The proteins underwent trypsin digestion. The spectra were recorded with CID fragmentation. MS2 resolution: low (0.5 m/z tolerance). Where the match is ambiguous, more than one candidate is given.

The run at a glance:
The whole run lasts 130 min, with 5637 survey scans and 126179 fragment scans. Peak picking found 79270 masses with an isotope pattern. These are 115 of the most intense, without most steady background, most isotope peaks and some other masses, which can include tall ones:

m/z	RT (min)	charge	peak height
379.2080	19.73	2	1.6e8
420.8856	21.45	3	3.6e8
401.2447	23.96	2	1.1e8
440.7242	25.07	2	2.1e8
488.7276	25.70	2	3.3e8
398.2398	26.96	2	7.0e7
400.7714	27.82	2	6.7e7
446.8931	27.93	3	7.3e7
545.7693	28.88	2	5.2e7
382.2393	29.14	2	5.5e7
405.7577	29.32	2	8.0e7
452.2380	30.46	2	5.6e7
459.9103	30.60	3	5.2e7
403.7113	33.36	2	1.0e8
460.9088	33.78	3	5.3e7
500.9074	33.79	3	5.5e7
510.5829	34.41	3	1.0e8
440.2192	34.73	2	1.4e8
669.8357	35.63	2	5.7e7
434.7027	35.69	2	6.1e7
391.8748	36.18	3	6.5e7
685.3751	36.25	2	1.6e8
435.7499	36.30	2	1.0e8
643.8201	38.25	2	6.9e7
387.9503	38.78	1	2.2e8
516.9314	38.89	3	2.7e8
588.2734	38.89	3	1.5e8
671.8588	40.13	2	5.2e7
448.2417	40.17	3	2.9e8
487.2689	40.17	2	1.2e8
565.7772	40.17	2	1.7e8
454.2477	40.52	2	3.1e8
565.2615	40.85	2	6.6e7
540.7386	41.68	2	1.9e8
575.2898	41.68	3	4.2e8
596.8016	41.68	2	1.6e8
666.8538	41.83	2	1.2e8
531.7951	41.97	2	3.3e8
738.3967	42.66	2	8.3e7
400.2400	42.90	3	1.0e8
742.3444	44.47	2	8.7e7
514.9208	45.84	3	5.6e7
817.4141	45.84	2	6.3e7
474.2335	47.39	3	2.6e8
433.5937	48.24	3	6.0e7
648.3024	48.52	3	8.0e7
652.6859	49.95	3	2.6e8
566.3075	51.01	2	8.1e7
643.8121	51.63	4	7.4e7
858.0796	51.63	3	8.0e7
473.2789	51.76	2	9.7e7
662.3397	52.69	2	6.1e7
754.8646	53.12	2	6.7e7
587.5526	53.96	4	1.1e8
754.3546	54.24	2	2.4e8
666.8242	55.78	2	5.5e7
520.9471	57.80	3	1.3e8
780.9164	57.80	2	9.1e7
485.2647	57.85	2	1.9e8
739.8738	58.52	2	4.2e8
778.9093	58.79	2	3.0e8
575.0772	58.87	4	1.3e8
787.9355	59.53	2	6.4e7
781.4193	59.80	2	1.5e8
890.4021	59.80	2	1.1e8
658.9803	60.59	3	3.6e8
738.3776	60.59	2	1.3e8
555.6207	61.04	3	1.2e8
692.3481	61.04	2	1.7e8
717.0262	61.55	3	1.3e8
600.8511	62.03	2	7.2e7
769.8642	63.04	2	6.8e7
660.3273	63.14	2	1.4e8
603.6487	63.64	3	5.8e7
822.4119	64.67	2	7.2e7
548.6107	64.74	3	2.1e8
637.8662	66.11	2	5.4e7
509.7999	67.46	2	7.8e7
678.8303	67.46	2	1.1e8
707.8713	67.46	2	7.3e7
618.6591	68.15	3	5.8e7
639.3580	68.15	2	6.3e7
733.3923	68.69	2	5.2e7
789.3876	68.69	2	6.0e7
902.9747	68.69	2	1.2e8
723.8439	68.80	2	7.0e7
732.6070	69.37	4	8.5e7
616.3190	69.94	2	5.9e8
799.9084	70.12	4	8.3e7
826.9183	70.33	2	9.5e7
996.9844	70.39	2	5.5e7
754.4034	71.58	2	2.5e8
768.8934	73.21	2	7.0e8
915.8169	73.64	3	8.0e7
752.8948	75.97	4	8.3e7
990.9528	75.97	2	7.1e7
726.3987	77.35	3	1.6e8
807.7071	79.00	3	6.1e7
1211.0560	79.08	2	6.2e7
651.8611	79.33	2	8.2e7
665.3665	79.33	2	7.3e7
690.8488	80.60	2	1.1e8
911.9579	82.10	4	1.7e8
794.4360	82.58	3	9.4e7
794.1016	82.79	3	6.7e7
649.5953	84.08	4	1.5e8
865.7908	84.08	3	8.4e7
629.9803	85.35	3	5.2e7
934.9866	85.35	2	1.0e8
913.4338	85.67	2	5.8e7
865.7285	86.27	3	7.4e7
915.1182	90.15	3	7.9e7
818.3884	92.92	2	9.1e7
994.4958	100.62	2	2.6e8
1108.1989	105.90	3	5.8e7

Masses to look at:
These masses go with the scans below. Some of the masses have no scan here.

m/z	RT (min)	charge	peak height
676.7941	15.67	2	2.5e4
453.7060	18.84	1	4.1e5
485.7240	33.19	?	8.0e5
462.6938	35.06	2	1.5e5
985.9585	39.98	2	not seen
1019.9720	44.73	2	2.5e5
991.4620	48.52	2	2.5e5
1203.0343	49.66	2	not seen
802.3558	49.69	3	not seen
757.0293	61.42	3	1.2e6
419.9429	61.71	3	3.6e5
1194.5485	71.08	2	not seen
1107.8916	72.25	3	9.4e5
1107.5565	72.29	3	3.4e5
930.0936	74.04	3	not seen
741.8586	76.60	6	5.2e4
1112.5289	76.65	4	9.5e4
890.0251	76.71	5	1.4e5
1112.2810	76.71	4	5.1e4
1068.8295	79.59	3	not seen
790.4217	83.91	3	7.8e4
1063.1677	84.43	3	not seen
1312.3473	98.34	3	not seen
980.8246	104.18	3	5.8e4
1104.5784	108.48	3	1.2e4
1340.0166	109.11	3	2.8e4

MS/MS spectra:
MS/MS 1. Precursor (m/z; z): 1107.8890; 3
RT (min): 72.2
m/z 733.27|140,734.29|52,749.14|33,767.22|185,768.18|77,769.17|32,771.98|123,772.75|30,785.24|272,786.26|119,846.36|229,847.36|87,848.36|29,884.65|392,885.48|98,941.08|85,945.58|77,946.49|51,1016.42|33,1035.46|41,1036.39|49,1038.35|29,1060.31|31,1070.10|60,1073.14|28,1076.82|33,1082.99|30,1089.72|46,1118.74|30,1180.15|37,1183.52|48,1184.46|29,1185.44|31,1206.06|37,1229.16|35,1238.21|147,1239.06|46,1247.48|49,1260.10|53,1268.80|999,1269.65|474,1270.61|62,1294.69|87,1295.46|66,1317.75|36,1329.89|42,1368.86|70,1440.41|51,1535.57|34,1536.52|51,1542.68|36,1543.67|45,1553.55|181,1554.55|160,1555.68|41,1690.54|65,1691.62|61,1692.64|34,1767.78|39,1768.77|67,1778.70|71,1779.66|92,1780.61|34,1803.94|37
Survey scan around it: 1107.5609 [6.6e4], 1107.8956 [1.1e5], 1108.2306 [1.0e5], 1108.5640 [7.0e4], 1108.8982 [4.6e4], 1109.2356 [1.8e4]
Suggested sequence: PGEATETVPATEQELPQPQAETAVLPMSSALK with an M+1 precursor
How sure: fairly high
Peaks accounted for: 1268.80 y_24^2; 884.65 y_17^2; 785.24 b_8; 846.36 y_8; 767.22 b_8-18; 1553.55 b_15; 1554.55 b_15 iso1; 1238.21 b_24^2; 733.27 y_7; 771.98 y_15^2; 786.26 b_8 iso1; 1779.66 b_17 iso1; 1294.69 b_25^2; 847.36 y_8 iso1; 941.08 y_18^2; 768.18 b_8-18 iso1; 945.58 y_9; 1778.70 b_17; 734.29 y_7 iso1; 946.49 y_9 iso1; 1036.39 b_11-18; 1183.52 b_12; 1767.78 y_17; 1542.68 y_15; 1317.75 y_13; 1535.57 b_15-18; 1016.42 y_10

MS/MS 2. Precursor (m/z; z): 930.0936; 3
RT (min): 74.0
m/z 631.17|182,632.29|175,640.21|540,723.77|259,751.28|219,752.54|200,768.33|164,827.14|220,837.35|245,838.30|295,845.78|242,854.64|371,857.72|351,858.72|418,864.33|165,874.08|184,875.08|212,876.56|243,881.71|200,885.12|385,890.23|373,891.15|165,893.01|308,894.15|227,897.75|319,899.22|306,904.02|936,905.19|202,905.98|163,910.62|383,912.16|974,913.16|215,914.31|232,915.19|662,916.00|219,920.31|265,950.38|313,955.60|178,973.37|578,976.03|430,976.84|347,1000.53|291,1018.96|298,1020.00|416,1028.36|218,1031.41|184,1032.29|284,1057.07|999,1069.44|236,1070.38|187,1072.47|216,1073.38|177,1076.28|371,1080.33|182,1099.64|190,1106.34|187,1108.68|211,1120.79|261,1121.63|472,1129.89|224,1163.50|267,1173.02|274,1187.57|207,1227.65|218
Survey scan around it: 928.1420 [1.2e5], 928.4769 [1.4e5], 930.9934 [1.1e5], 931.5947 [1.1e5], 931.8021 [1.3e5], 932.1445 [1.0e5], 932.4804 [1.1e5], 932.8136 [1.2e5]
Suggested sequence: DSMTLCWSRPETDGGSDISGYIIER
How sure: low
Peaks accounted for: 1020.00 b_19^2; 950.38 y_8; 837.35 y_7 or b_7; 1069.44 y_19^2; 1129.89 b_21^2; 1080.33 b_9

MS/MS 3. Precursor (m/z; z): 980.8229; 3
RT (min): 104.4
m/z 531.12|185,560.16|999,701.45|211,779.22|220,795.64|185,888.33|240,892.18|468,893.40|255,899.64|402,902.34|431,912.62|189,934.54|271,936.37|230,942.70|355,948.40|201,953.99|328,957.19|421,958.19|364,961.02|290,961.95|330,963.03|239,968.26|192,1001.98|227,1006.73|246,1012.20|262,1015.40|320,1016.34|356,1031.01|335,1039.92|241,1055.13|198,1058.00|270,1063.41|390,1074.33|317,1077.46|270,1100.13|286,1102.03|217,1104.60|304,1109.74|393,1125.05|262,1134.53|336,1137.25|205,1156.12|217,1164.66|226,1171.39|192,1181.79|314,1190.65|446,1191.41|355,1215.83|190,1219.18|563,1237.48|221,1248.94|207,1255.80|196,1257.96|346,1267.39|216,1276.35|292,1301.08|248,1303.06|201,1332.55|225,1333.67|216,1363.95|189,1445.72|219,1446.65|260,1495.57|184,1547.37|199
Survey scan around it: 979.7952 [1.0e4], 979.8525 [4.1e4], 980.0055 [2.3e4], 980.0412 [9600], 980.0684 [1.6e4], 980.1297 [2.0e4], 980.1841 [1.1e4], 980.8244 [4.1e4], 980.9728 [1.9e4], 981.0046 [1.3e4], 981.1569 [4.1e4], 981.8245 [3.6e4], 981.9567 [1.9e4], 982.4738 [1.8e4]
Suggested sequence: LLTMEINPDYAAITQ[+0.9840]QMLDFAGLQDK
How sure: very low
Close rivals: LLTMEINPDYAAITQQMLDFAGLQDK with an M+1 precursor (very low); LLTMEINPDYAAITQQ[+0.9840]MLDFAGLQDK (very low)
Fragments explained for the first candidate: 560.16 y_5; 1190.65 b_10; 902.34 b_16^2; 1063.41 y_19^2; 1015.40 y_18^2 or b_18-18^2; 1276.35 b_23^2; 1332.55 b_12; 1445.72 b_13; 1333.67 b_12 iso1; 1267.39 b_23-18^2; 701.45 b_6; 968.26 b_17^2; 912.62 b_8; 1495.57 y_13

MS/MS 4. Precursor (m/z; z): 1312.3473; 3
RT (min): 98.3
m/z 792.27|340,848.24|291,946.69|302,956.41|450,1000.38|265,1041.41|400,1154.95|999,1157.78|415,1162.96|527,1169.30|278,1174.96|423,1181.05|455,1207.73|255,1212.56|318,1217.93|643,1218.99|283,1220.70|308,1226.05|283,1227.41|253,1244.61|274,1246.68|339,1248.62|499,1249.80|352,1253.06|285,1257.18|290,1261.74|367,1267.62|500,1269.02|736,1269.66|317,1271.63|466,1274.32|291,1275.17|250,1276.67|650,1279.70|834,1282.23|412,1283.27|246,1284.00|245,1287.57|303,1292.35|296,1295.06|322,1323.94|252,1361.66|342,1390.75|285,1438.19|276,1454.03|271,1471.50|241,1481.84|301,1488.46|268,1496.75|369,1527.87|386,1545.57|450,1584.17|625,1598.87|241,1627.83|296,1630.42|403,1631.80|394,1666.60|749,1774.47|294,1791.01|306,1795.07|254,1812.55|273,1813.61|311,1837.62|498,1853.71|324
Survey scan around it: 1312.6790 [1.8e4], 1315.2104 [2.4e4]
Suggested sequence: no confident match

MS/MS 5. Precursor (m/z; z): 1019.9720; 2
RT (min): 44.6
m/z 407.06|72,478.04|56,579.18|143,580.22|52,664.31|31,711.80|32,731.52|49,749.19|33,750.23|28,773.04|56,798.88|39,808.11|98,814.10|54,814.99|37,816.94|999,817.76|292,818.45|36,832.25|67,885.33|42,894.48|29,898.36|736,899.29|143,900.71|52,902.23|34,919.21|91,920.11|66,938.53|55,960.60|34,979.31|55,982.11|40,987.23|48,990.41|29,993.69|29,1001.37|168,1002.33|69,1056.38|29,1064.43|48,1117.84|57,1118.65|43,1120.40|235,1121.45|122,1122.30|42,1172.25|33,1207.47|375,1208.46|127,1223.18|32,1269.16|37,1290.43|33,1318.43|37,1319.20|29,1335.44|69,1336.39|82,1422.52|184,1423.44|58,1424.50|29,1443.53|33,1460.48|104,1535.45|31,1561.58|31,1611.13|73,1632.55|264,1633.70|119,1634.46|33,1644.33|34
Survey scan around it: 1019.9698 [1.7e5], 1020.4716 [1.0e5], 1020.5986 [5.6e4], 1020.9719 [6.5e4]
Suggested sequence: NEYPLSQSPNC[+57.0215]GITTTEK
How sure: high
Peaks accounted for: 816.94 y_15^2; 898.36 y_16^2; 1207.47 y_11; 1632.55 y_15; 1120.40 y_10; 1422.52 y_13; 579.18 y_5; 1208.46 y_11 iso1; 1121.45 y_10 iso1; 1633.70 y_15 iso1; 1460.48 b_13; 919.21 b_8; 407.06 b_3; 1335.44 y_12; 832.25 b_7; 920.11 b_8 iso1; 1423.44 y_13 iso1; 478.04 y_4; 580.22 y_5 iso1; 1318.43 y_12-17; 902.23 b_8-17; 1290.43 b_11; 1443.53 b_13-17; 749.19 y_7; 711.80 y_13^2; 1561.58 b_14

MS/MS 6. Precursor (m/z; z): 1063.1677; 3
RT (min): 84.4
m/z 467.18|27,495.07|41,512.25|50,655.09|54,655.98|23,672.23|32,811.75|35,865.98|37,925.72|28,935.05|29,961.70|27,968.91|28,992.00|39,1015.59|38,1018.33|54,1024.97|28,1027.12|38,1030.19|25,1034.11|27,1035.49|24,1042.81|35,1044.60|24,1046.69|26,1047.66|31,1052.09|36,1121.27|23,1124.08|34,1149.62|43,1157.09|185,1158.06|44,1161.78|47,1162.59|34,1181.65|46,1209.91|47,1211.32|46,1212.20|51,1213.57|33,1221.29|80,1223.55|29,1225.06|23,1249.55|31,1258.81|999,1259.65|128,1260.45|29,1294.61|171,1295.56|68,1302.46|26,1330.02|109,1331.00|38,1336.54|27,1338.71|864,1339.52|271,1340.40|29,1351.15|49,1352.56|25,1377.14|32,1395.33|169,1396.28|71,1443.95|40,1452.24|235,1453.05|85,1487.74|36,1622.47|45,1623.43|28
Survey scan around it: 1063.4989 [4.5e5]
Suggested sequence: AAAANLC[+57.0215]PGDVILAIDGFGTESMTHADAQDR
How sure: high
Peaks accounted for: 1258.81 y_24^2; 1338.71 y_25^2; 1452.24 y_27^2; 1395.33 y_26^2; 1330.02 y_25-17^2 or y_25-18^2; 655.09 b_7-17; 512.25 b_6; 1209.91 y_23^2; 1181.65 y_22^2; 495.07 b_6-17; 1487.74 y_28^2; 1124.08 y_21^2; 672.23 b_7; 925.72 y_17^2; 655.98 b_7-17 iso1

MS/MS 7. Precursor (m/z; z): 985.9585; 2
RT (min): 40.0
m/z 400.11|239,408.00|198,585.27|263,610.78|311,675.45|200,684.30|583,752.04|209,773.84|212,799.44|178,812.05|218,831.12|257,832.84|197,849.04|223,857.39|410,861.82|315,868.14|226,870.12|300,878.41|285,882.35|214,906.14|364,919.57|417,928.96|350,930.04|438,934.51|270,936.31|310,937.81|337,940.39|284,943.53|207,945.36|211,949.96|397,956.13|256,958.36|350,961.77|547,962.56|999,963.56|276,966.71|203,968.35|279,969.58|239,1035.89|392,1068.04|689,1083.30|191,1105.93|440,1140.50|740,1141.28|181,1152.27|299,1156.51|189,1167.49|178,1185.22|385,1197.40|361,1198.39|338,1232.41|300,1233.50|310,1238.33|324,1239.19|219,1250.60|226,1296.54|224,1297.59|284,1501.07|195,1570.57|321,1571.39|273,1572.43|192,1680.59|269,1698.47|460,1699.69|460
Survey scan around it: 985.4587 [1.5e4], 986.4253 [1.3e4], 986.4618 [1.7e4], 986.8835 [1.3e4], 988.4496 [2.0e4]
Suggested sequence: ASEQEEVGGPEGSEALQPR with an M+1 precursor
How sure: medium
Peaks accounted for: 1140.50 y_11; 857.39 y_8; 949.96 y_18^2; 1197.40 y_12; 1198.39 y_12 iso1; 1570.57 b_16; 968.35 y_9-18; 1571.39 b_16 iso1; 1680.59 b_17-18; 400.11 y_3; 1296.54 y_13; 832.84 y_16-18^2; 1083.30 y_10

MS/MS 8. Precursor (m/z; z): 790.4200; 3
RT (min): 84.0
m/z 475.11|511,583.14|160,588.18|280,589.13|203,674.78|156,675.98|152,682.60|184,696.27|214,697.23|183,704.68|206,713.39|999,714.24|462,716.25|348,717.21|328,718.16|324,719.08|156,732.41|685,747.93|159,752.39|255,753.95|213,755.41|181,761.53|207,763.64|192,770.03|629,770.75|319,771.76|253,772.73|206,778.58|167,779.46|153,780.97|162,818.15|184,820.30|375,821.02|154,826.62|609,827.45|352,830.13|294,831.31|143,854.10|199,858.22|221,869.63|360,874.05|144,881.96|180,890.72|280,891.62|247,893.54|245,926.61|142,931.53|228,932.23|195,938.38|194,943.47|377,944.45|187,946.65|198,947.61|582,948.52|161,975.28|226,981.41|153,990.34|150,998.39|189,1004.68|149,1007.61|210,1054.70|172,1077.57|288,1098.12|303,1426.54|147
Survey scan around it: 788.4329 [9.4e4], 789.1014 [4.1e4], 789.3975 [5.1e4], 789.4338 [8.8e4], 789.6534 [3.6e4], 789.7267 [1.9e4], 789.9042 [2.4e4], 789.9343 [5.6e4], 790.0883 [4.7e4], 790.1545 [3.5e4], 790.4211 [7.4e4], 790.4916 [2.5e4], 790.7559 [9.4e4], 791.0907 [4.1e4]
Suggested sequence: NQILNLTTDNANILLQIDN[+0.9840]AR with an M+1 precursor
How sure: low
Close rivals: NQILNLTTDN[+0.9840]ANILLQ[+0.9840]IDNAR (very low)
Fragments explained for the first candidate: 713.39 b_13^2; 770.03 b_14^2; 826.62 b_15^2; 943.47 y_8; 830.13 y_7; 890.72 b_16^2; 893.54 y_16^2; 696.27 b_6; 944.45 y_8 iso1; 583.14 b_5; 1004.68 b_18^2; 831.31 y_7 iso1

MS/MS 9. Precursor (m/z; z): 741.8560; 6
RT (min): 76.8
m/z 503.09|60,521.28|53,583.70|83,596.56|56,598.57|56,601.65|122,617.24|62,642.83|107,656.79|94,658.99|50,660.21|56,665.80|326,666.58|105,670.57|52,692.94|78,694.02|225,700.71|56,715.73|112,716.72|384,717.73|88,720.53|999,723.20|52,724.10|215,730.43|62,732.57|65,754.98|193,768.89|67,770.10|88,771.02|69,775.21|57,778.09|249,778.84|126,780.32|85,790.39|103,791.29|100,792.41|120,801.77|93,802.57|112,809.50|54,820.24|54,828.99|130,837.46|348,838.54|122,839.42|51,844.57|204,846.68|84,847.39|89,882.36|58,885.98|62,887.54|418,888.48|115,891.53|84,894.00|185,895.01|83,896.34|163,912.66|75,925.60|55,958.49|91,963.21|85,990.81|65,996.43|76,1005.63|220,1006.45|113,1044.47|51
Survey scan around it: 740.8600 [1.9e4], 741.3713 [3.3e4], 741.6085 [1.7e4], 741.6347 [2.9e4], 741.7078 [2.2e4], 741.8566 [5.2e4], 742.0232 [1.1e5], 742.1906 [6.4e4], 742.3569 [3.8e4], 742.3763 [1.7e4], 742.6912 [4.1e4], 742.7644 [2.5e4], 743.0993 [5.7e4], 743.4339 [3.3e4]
Suggested sequence: HEAFESDLAAHQDRVEQIAAIAQELNELDYHDAVNVNDR
How sure: fairly high
Peaks accounted for: 887.54 b_24^3; 716.72 b_19^3 or y_6; 837.46 y_14^2; 894.00 y_15^2; 958.49 y_16^2; 617.24 y_5

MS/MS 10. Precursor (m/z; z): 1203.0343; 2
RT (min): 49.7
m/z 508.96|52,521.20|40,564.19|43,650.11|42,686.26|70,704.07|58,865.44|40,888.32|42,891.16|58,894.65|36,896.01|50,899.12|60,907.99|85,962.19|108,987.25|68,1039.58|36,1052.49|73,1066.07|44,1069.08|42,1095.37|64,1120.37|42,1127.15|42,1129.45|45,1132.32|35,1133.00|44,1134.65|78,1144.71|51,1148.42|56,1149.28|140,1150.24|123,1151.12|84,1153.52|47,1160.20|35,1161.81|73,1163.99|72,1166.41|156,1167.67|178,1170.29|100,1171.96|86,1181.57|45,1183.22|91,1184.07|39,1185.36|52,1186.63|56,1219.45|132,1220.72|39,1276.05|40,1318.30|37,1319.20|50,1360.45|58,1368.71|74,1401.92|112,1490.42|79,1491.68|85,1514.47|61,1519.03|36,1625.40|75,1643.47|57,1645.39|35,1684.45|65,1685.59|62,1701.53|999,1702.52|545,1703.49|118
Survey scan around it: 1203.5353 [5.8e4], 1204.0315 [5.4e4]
Suggested sequence: SEEASSLPNGDVAGEAEGAAEGTEK
How sure: fairly high
Peaks accounted for: 1701.53 y_18; 1702.52 y_18 iso1; 1219.45 y_13; 962.19 y_10; 907.99 y_19^2; 1490.42 y_16; 1625.40 b_17-18; 686.26 b_7-18; 1684.45 y_18-17; 1685.59 y_18-17 iso1; 1514.47 b_16; 891.16 y_9; 704.07 b_7; 1643.47 b_17; 1148.42 y_12; 1318.30 y_14

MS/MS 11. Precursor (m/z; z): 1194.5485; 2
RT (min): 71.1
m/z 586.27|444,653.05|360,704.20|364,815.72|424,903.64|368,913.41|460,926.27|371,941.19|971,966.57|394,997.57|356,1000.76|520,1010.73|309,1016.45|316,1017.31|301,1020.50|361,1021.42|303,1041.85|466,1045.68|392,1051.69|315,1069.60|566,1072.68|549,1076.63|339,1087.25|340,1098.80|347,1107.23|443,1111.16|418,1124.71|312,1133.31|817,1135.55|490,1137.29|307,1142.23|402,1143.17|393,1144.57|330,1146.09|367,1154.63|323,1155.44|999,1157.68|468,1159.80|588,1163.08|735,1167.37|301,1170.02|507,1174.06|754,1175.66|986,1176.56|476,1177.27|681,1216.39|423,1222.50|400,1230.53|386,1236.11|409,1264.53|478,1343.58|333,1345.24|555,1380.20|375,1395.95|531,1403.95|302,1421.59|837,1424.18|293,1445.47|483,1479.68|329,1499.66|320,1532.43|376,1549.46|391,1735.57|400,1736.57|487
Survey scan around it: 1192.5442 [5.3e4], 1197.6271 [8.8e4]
Suggested sequence: [-17.0265]-QYLHQWSC[+57.0215]FPDQNDVIQAR
How sure: high
Peaks accounted for: 1155.44 y_10; 1736.57 y_14 iso1; 1445.47 b_11; 586.27 y_5; 1735.57 y_14; 1549.46 y_13; 926.27 b_7; 653.05 b_5

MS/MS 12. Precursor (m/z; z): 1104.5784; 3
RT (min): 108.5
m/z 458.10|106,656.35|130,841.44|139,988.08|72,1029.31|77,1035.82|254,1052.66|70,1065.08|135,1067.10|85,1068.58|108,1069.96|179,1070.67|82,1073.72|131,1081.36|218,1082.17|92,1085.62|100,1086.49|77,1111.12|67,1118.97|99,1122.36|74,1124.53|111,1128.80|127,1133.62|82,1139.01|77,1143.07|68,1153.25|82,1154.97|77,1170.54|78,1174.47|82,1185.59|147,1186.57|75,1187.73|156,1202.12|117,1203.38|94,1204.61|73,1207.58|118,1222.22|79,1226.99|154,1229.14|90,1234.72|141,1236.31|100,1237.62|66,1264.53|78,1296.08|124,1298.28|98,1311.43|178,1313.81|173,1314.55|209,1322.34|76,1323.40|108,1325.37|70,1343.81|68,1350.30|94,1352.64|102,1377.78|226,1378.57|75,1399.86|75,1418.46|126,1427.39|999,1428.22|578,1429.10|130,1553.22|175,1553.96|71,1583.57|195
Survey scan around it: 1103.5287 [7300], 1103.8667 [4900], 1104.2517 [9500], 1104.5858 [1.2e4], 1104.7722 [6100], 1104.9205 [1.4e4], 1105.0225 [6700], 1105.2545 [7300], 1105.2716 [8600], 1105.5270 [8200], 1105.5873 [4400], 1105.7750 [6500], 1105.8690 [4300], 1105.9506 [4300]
Suggested sequence: no reliable match

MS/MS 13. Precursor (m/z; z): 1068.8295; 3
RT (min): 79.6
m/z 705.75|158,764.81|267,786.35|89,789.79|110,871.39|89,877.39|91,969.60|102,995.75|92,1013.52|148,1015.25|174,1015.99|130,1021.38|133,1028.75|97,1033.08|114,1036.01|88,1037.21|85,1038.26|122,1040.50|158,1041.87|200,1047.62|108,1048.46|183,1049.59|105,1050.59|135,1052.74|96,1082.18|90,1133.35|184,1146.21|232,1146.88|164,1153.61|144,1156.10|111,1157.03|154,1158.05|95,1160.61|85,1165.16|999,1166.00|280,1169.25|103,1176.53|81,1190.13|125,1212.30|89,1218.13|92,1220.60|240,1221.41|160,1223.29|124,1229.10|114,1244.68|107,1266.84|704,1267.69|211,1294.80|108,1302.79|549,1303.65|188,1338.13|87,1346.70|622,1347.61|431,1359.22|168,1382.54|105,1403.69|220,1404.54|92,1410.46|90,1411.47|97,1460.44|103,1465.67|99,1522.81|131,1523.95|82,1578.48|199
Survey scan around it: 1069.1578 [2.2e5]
Suggested sequence: AAAANLC[+57.0215]PGDVILAIDGFGTESM[+15.9949]THADAQDR with an M+1 precursor
How sure: low
Peaks accounted for: 1266.84 y_24^2; 1346.70 y_25^2; 1146.21 b_23^2; 1040.50 b_11; 1153.61 b_12; 1460.44 y_27^2; 969.60 y_18^2; 1218.13 y_23^2; 877.39 y_16^2

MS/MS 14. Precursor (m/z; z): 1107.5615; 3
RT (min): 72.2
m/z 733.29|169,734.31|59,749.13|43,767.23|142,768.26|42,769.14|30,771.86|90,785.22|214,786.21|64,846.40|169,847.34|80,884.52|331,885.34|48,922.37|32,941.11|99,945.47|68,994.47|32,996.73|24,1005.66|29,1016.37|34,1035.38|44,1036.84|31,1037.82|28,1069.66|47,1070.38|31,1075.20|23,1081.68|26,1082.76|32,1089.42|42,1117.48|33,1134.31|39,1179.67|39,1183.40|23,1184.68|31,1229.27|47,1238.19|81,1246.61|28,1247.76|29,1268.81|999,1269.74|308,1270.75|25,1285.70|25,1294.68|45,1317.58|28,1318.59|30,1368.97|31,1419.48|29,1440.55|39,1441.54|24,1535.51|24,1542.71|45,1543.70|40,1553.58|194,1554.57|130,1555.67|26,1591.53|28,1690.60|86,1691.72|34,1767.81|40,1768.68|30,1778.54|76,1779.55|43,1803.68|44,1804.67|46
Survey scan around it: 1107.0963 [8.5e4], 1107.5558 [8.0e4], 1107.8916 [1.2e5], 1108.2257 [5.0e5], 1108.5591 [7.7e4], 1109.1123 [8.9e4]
Suggested sequence: PGEATETVPATEQELPQPQAETAVLPMSSALK
How sure: high
Peaks accounted for: 1268.81 y_24^2; 884.52 y_17^2; 785.22 b_8; 1553.58 b_15; 733.29 y_7; 846.40 y_8; 767.23 b_8-18; 1554.57 b_15 iso1; 941.11 y_18^2; 771.86 y_15^2; 1238.19 b_24^2; 847.34 y_8 iso1; 945.47 y_9; 786.21 b_8 iso1; 734.31 y_7 iso1; 1069.66 y_20^2; 1294.68 b_25^2; 1542.71 y_15; 768.26 b_8-18 iso1; 1767.81 y_17; 1543.70 y_15 iso1; 1440.55 b_14; 1117.48 y_11; 1184.68 y_22^2; 1768.68 y_17 iso1; 1005.66 y_19^2; 1317.58 y_13; 1246.61 y_12; 1441.54 b_14 iso1; 1183.40 b_12

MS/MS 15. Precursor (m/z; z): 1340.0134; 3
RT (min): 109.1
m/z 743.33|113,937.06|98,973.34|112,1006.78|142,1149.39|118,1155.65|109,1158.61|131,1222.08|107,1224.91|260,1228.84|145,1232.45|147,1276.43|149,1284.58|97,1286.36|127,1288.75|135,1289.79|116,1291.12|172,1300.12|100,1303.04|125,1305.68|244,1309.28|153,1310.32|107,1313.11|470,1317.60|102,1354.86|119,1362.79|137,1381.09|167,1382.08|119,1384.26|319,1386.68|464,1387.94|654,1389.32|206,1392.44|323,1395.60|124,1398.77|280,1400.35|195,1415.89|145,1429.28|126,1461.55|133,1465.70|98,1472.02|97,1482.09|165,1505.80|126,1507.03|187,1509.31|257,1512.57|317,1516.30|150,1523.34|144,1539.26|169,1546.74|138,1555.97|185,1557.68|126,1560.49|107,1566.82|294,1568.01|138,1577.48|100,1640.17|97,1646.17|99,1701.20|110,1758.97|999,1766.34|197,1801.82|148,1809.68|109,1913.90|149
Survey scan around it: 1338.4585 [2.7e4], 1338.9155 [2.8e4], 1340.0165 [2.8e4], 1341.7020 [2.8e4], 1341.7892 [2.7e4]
Suggested sequence: ASLEGN[+0.9840]LAETENRYC[+57.0215]VQLSQIQGLIGSVEEQLAQLR
How sure: very low
Peaks accounted for: 1386.68 b_13; 1512.57 y_14; 1566.82 y_27^2; 1766.34 b_32^2; 1516.30 y_26^2; 1801.82 b_33^2; 1395.60 b_25^2; 1149.39 y_30^3; 1809.68 y_32^2; 1646.17 b_30^2

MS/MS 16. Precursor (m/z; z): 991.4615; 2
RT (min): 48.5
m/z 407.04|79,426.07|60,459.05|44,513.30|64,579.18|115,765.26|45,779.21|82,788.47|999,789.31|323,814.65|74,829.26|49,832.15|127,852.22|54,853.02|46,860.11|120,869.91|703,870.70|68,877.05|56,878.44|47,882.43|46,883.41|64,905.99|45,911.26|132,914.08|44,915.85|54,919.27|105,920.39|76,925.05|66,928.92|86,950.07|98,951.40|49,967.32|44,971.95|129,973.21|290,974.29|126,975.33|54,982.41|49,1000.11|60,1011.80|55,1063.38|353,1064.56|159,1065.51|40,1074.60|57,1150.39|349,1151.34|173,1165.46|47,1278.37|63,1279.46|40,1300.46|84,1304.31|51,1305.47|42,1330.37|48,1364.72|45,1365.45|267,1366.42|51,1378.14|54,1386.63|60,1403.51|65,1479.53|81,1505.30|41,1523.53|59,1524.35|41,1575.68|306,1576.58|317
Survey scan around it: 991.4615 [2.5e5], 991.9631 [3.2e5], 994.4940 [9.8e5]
Relative to scan 5, this peptide measures about 57.02 Da lighter. Recurring here: that scan's b_3, b_7, b_8 and y_5. Shifted by that mass: scan 5's b_13 to 1403.51, y_10 to 1063.38, y_11 to 1150.39, y_13 to 1365.45, y_15 to 1575.68.
Suggested sequence: NEYPLSQSPNCGITTTEK
How sure: fairly high
Peaks accounted for: 788.47 y_15^2; 869.91 y_16^2; 1063.38 y_10; 1150.39 y_11; 1576.58 y_15 iso1; 1575.68 y_15; 1365.45 y_13; 1151.34 y_11 iso1; 1064.56 y_10 iso1; 832.15 b_7; 579.18 y_5; 919.27 b_8; 779.21 y_15-18^2; 407.04 b_3; 920.39 b_8 iso1; 1403.51 b_13; 1386.63 b_13-17; 852.22 y_8; 1366.42 y_13 iso1; 982.41 p-18^2

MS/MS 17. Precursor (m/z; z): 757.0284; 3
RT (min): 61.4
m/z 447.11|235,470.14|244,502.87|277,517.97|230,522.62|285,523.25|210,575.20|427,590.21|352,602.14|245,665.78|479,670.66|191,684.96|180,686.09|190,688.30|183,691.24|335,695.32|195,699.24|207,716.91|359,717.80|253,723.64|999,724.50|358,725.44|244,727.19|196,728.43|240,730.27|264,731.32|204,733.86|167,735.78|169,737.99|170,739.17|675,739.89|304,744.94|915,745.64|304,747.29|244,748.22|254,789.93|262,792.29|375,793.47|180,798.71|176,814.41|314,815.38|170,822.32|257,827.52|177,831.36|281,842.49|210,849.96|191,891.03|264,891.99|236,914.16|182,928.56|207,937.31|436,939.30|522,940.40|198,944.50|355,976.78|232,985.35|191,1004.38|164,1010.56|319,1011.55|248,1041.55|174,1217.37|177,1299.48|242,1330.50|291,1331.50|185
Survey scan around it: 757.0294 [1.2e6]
Suggested sequence: IVNDNPYGN[+0.9840]GTAIFTTN[+0.9840]GATAR
How sure: medium
Close rivals: IVN[+0.9840]DNPYGNGTAIFTTN[+0.9840]GATAR (very low); IVNDN[+0.9840]PYGNGTAIFTTN[+0.9840]GATAR (very low)
The site of the modification is ambiguous.
Fragments explained for the first candidate: 739.17 b_14^2; 939.30 y_9; 665.78 b_13^2; 792.29 y_8; 590.21 y_6; 691.24 y_7; 1330.50 b_13; 831.36 b_16-18^2; 730.27 b_14-18^2; 789.93 b_15^2; 470.14 y_9^2; 699.24 y_14^2; 940.40 y_9 iso1; 727.19 y_15^2; 1331.50 b_13 iso1; 793.47 y_8 iso1; 1217.37 b_12

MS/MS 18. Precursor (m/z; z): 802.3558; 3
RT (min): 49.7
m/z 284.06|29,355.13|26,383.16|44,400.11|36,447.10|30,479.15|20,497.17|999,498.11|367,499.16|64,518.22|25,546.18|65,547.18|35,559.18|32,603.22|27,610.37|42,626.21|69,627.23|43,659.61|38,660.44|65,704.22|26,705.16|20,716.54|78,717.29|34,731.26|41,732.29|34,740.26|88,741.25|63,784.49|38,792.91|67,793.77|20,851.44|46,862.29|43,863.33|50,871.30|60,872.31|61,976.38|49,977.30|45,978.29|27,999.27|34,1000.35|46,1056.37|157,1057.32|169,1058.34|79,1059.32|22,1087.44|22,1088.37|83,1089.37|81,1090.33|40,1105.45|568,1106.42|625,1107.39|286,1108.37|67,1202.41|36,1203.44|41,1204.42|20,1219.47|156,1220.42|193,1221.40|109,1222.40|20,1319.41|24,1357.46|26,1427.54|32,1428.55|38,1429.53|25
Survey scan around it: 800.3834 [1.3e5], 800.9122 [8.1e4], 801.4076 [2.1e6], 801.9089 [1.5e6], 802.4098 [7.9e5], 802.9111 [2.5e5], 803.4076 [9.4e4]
Suggested sequence: SEEASSLPNGDVAGEAEGAAEGTEK
How sure: fairly high
Peaks accounted for: 1056.37 b_23-18^2; 1219.47 y_13; 610.37 y_13^2; 717.29 y_15^2; 704.22 b_7; 1087.44 b_11

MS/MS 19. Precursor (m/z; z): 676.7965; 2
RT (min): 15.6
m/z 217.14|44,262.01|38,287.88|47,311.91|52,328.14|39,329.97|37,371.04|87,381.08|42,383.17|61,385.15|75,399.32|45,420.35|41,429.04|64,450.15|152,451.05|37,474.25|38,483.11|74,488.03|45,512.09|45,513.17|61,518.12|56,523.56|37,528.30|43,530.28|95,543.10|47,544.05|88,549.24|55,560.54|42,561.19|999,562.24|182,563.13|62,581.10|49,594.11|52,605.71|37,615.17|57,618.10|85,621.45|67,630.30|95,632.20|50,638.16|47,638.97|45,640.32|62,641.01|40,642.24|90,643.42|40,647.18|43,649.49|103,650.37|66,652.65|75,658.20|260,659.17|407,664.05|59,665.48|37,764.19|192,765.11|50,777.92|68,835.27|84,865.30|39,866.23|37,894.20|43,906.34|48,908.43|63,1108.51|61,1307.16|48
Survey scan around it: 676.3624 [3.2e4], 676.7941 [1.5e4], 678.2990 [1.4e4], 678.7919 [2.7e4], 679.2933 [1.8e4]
Suggested sequence: EDTTAASQEDTGK
How sure: high
Peaks accounted for: 561.19 a_6; 659.17 y_6-18 or b_7-17; 658.20 b_7-18; 764.19 y_7; 835.27 y_8; 429.04 b_4-18; 1108.51 y_11; 518.12 b_5; 549.24 y_5; 765.11 y_7 iso1; 906.34 y_9; 217.14 a_2; 328.14 b_3-18

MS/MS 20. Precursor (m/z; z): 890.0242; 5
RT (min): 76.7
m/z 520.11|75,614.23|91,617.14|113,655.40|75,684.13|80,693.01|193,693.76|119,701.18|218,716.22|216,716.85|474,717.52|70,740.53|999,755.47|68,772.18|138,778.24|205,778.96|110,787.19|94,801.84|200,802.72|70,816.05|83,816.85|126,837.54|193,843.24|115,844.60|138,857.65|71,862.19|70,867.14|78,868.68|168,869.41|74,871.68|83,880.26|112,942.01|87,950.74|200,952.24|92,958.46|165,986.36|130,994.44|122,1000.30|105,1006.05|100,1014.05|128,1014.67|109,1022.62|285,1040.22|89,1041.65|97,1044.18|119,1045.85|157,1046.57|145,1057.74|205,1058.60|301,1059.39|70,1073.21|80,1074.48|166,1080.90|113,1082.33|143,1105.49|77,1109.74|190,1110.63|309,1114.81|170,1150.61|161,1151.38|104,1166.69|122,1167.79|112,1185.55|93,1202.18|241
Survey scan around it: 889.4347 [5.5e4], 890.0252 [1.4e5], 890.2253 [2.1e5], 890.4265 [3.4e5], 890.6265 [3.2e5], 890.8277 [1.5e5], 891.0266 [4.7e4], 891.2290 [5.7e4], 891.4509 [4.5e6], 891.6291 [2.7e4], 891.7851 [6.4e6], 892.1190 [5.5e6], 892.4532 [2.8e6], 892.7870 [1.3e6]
Suggested sequence: HEAFESDLAAHQDRVEQIAAIAQELNELDYHDAVNVNDR
How sure: high
Peaks accounted for: 740.53 b_20^3; 716.85 b_19^3; 1202.18 b_22^2; 701.18 b_6; 716.22 y_6; 1166.69 b_21^2; 617.14 y_5; 1000.30 b_9; 787.19 y_7; 614.23 b_5; 1105.49 y_19-18^2; 520.11 y_9^2

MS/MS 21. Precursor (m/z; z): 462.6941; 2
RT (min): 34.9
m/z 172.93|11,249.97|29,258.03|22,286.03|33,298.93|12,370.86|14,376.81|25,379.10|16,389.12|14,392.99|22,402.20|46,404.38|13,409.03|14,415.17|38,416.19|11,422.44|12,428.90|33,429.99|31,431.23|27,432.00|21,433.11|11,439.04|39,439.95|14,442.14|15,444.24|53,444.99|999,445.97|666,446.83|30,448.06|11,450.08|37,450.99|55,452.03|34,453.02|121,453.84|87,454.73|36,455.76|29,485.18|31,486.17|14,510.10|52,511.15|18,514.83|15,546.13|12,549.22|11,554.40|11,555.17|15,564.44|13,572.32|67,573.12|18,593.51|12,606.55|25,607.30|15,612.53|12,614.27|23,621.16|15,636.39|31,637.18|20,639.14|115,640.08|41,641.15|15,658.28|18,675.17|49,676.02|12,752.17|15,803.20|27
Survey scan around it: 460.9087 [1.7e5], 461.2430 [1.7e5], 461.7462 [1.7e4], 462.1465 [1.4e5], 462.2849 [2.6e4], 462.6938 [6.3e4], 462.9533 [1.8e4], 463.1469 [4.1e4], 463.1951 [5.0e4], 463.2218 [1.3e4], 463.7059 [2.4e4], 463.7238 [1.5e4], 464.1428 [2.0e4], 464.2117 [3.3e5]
Suggested sequence: DGLEMEKC
How sure: fairly high
Peaks accounted for: 639.14 y_5; 510.10 y_4; 675.17 b_6; 640.08 y_5 iso1; 415.17 b_4; 286.03 b_3; 249.97 y_2; 803.20 b_7; 258.03 a_3; 511.15 y_4 iso1; 676.02 b_6 iso1; 416.19 b_4 iso1

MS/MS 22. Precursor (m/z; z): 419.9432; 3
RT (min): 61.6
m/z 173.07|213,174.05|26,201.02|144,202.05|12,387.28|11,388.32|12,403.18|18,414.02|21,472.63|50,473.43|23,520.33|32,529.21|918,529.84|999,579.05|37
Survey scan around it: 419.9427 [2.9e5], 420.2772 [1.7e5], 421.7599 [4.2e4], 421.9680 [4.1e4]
Suggested sequence: TVLTALGTILKK
How sure: fairly high
Peaks accounted for: 529.84 y_10^2; 173.07 a_2; 201.02 b_2; 472.63 y_9^2; 579.05 y_11^2; 520.33 y_10-18^2; 388.32 y_3

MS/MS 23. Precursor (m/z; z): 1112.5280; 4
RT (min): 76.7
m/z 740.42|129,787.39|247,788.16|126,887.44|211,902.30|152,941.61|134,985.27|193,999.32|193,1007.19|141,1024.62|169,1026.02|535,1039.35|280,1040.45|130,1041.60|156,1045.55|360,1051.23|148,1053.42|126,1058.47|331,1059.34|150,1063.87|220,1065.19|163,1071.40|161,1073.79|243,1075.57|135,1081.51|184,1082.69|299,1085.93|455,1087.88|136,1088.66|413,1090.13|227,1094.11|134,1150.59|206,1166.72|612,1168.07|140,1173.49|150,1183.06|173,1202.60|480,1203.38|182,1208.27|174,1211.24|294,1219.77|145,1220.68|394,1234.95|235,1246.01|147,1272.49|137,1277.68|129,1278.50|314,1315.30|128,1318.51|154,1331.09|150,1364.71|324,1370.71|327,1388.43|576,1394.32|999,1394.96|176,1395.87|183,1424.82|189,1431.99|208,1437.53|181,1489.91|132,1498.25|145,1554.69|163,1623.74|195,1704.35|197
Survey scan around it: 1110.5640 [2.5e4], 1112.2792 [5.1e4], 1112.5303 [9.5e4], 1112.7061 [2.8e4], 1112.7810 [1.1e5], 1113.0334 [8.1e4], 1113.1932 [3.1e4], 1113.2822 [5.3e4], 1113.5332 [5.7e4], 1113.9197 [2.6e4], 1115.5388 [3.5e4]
Suggested sequence: HEAFESDLAAHQDRVEQIAAIAQELNELDYHDAVN[+0.9840]VNDR
How sure: very low
Close rivals: HEAFESDLAAHQDRVEQIAAIAQELNELDYHDAVNVN[+0.9840]DR (very low); HEAFESDLAAHQDRVEQIAAIAQ[+0.9840]ELNELDYHDAVNVNDR (very low); HEAFESDLAAHQDRVEQIAAIAQELN[+0.9840]ELDYHDAVNVNDR (very low)
The site of the modification is ambiguous.
Fragments explained for the first candidate: 1394.32 y_37^3; 1166.72 b_21^2; 1220.68 b_32^3; 1058.47 y_18^2; 1370.71 y_36^3 or y_24^2; 1150.59 y_20^2; 1704.35 b_30^2; 1437.53 y_38^3; 1071.40 b_10; 1318.51 y_11; 1331.09 b_24^2; 1053.42 b_10-18

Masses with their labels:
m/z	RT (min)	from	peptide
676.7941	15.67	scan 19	EDTTAASQEDTGK
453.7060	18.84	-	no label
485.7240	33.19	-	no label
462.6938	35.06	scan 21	DGLEMEKC
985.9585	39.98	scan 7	ASEQEEVGGPEGSEALQPR with an M+1 precursor (uncertain)
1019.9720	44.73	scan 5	NEYPLSQSPNC[+57.0215]GITTTEK
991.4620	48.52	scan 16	NEYPLSQSPNCGITTTEK
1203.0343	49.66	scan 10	SEEASSLPNGDVAGEAEGAAEGTEK
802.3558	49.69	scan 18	SEEASSLPNGDVAGEAEGAAEGTEK
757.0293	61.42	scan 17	IVNDNPYGN[+0.9840]GTAIFTTN[+0.9840]GATAR (uncertain)
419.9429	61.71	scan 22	TVLTALGTILKK
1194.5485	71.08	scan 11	[-17.0265]-QYLHQWSC[+57.0215]FPDQNDVIQAR
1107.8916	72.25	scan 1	PGEATETVPATEQELPQPQAETAVLPMSSALK with an M+1 precursor
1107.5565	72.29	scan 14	PGEATETVPATEQELPQPQAETAVLPMSSALK
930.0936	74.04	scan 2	DSMTLCWSRPETDGGSDISGYIIER (only a guess)
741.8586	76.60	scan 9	HEAFESDLAAHQDRVEQIAAIAQELNELDYHDAVNVNDR
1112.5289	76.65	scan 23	HEAFESDLAAHQDRVEQIAAIAQELNELDYHDAVN[+0.9840]VNDR (only a guess)
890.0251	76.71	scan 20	HEAFESDLAAHQDRVEQIAAIAQELNELDYHDAVNVNDR
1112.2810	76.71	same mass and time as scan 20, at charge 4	HEAFESDLAAHQDRVEQIAAIAQELNELDYHDAVNVNDR
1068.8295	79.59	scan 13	AAAANLC[+57.0215]PGDVILAIDGFGTESM[+15.9949]THADAQDR with an M+1 precursor (only a guess)
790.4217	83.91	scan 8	NQILNLTTDNANILLQIDN[+0.9840]AR with an M+1 precursor (uncertain)
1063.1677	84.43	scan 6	AAAANLC[+57.0215]PGDVILAIDGFGTESMTHADAQDR
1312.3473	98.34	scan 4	no label
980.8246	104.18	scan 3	LLTMEINPDYAAITQ[+0.9840]QMLDFAGLQDK (modification uncertain)
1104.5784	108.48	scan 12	no label
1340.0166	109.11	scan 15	ASLEGN[+0.9840]LAETENRYC[+57.0215]VQLSQIQGLIGSVEEQLAQLR (only a guess)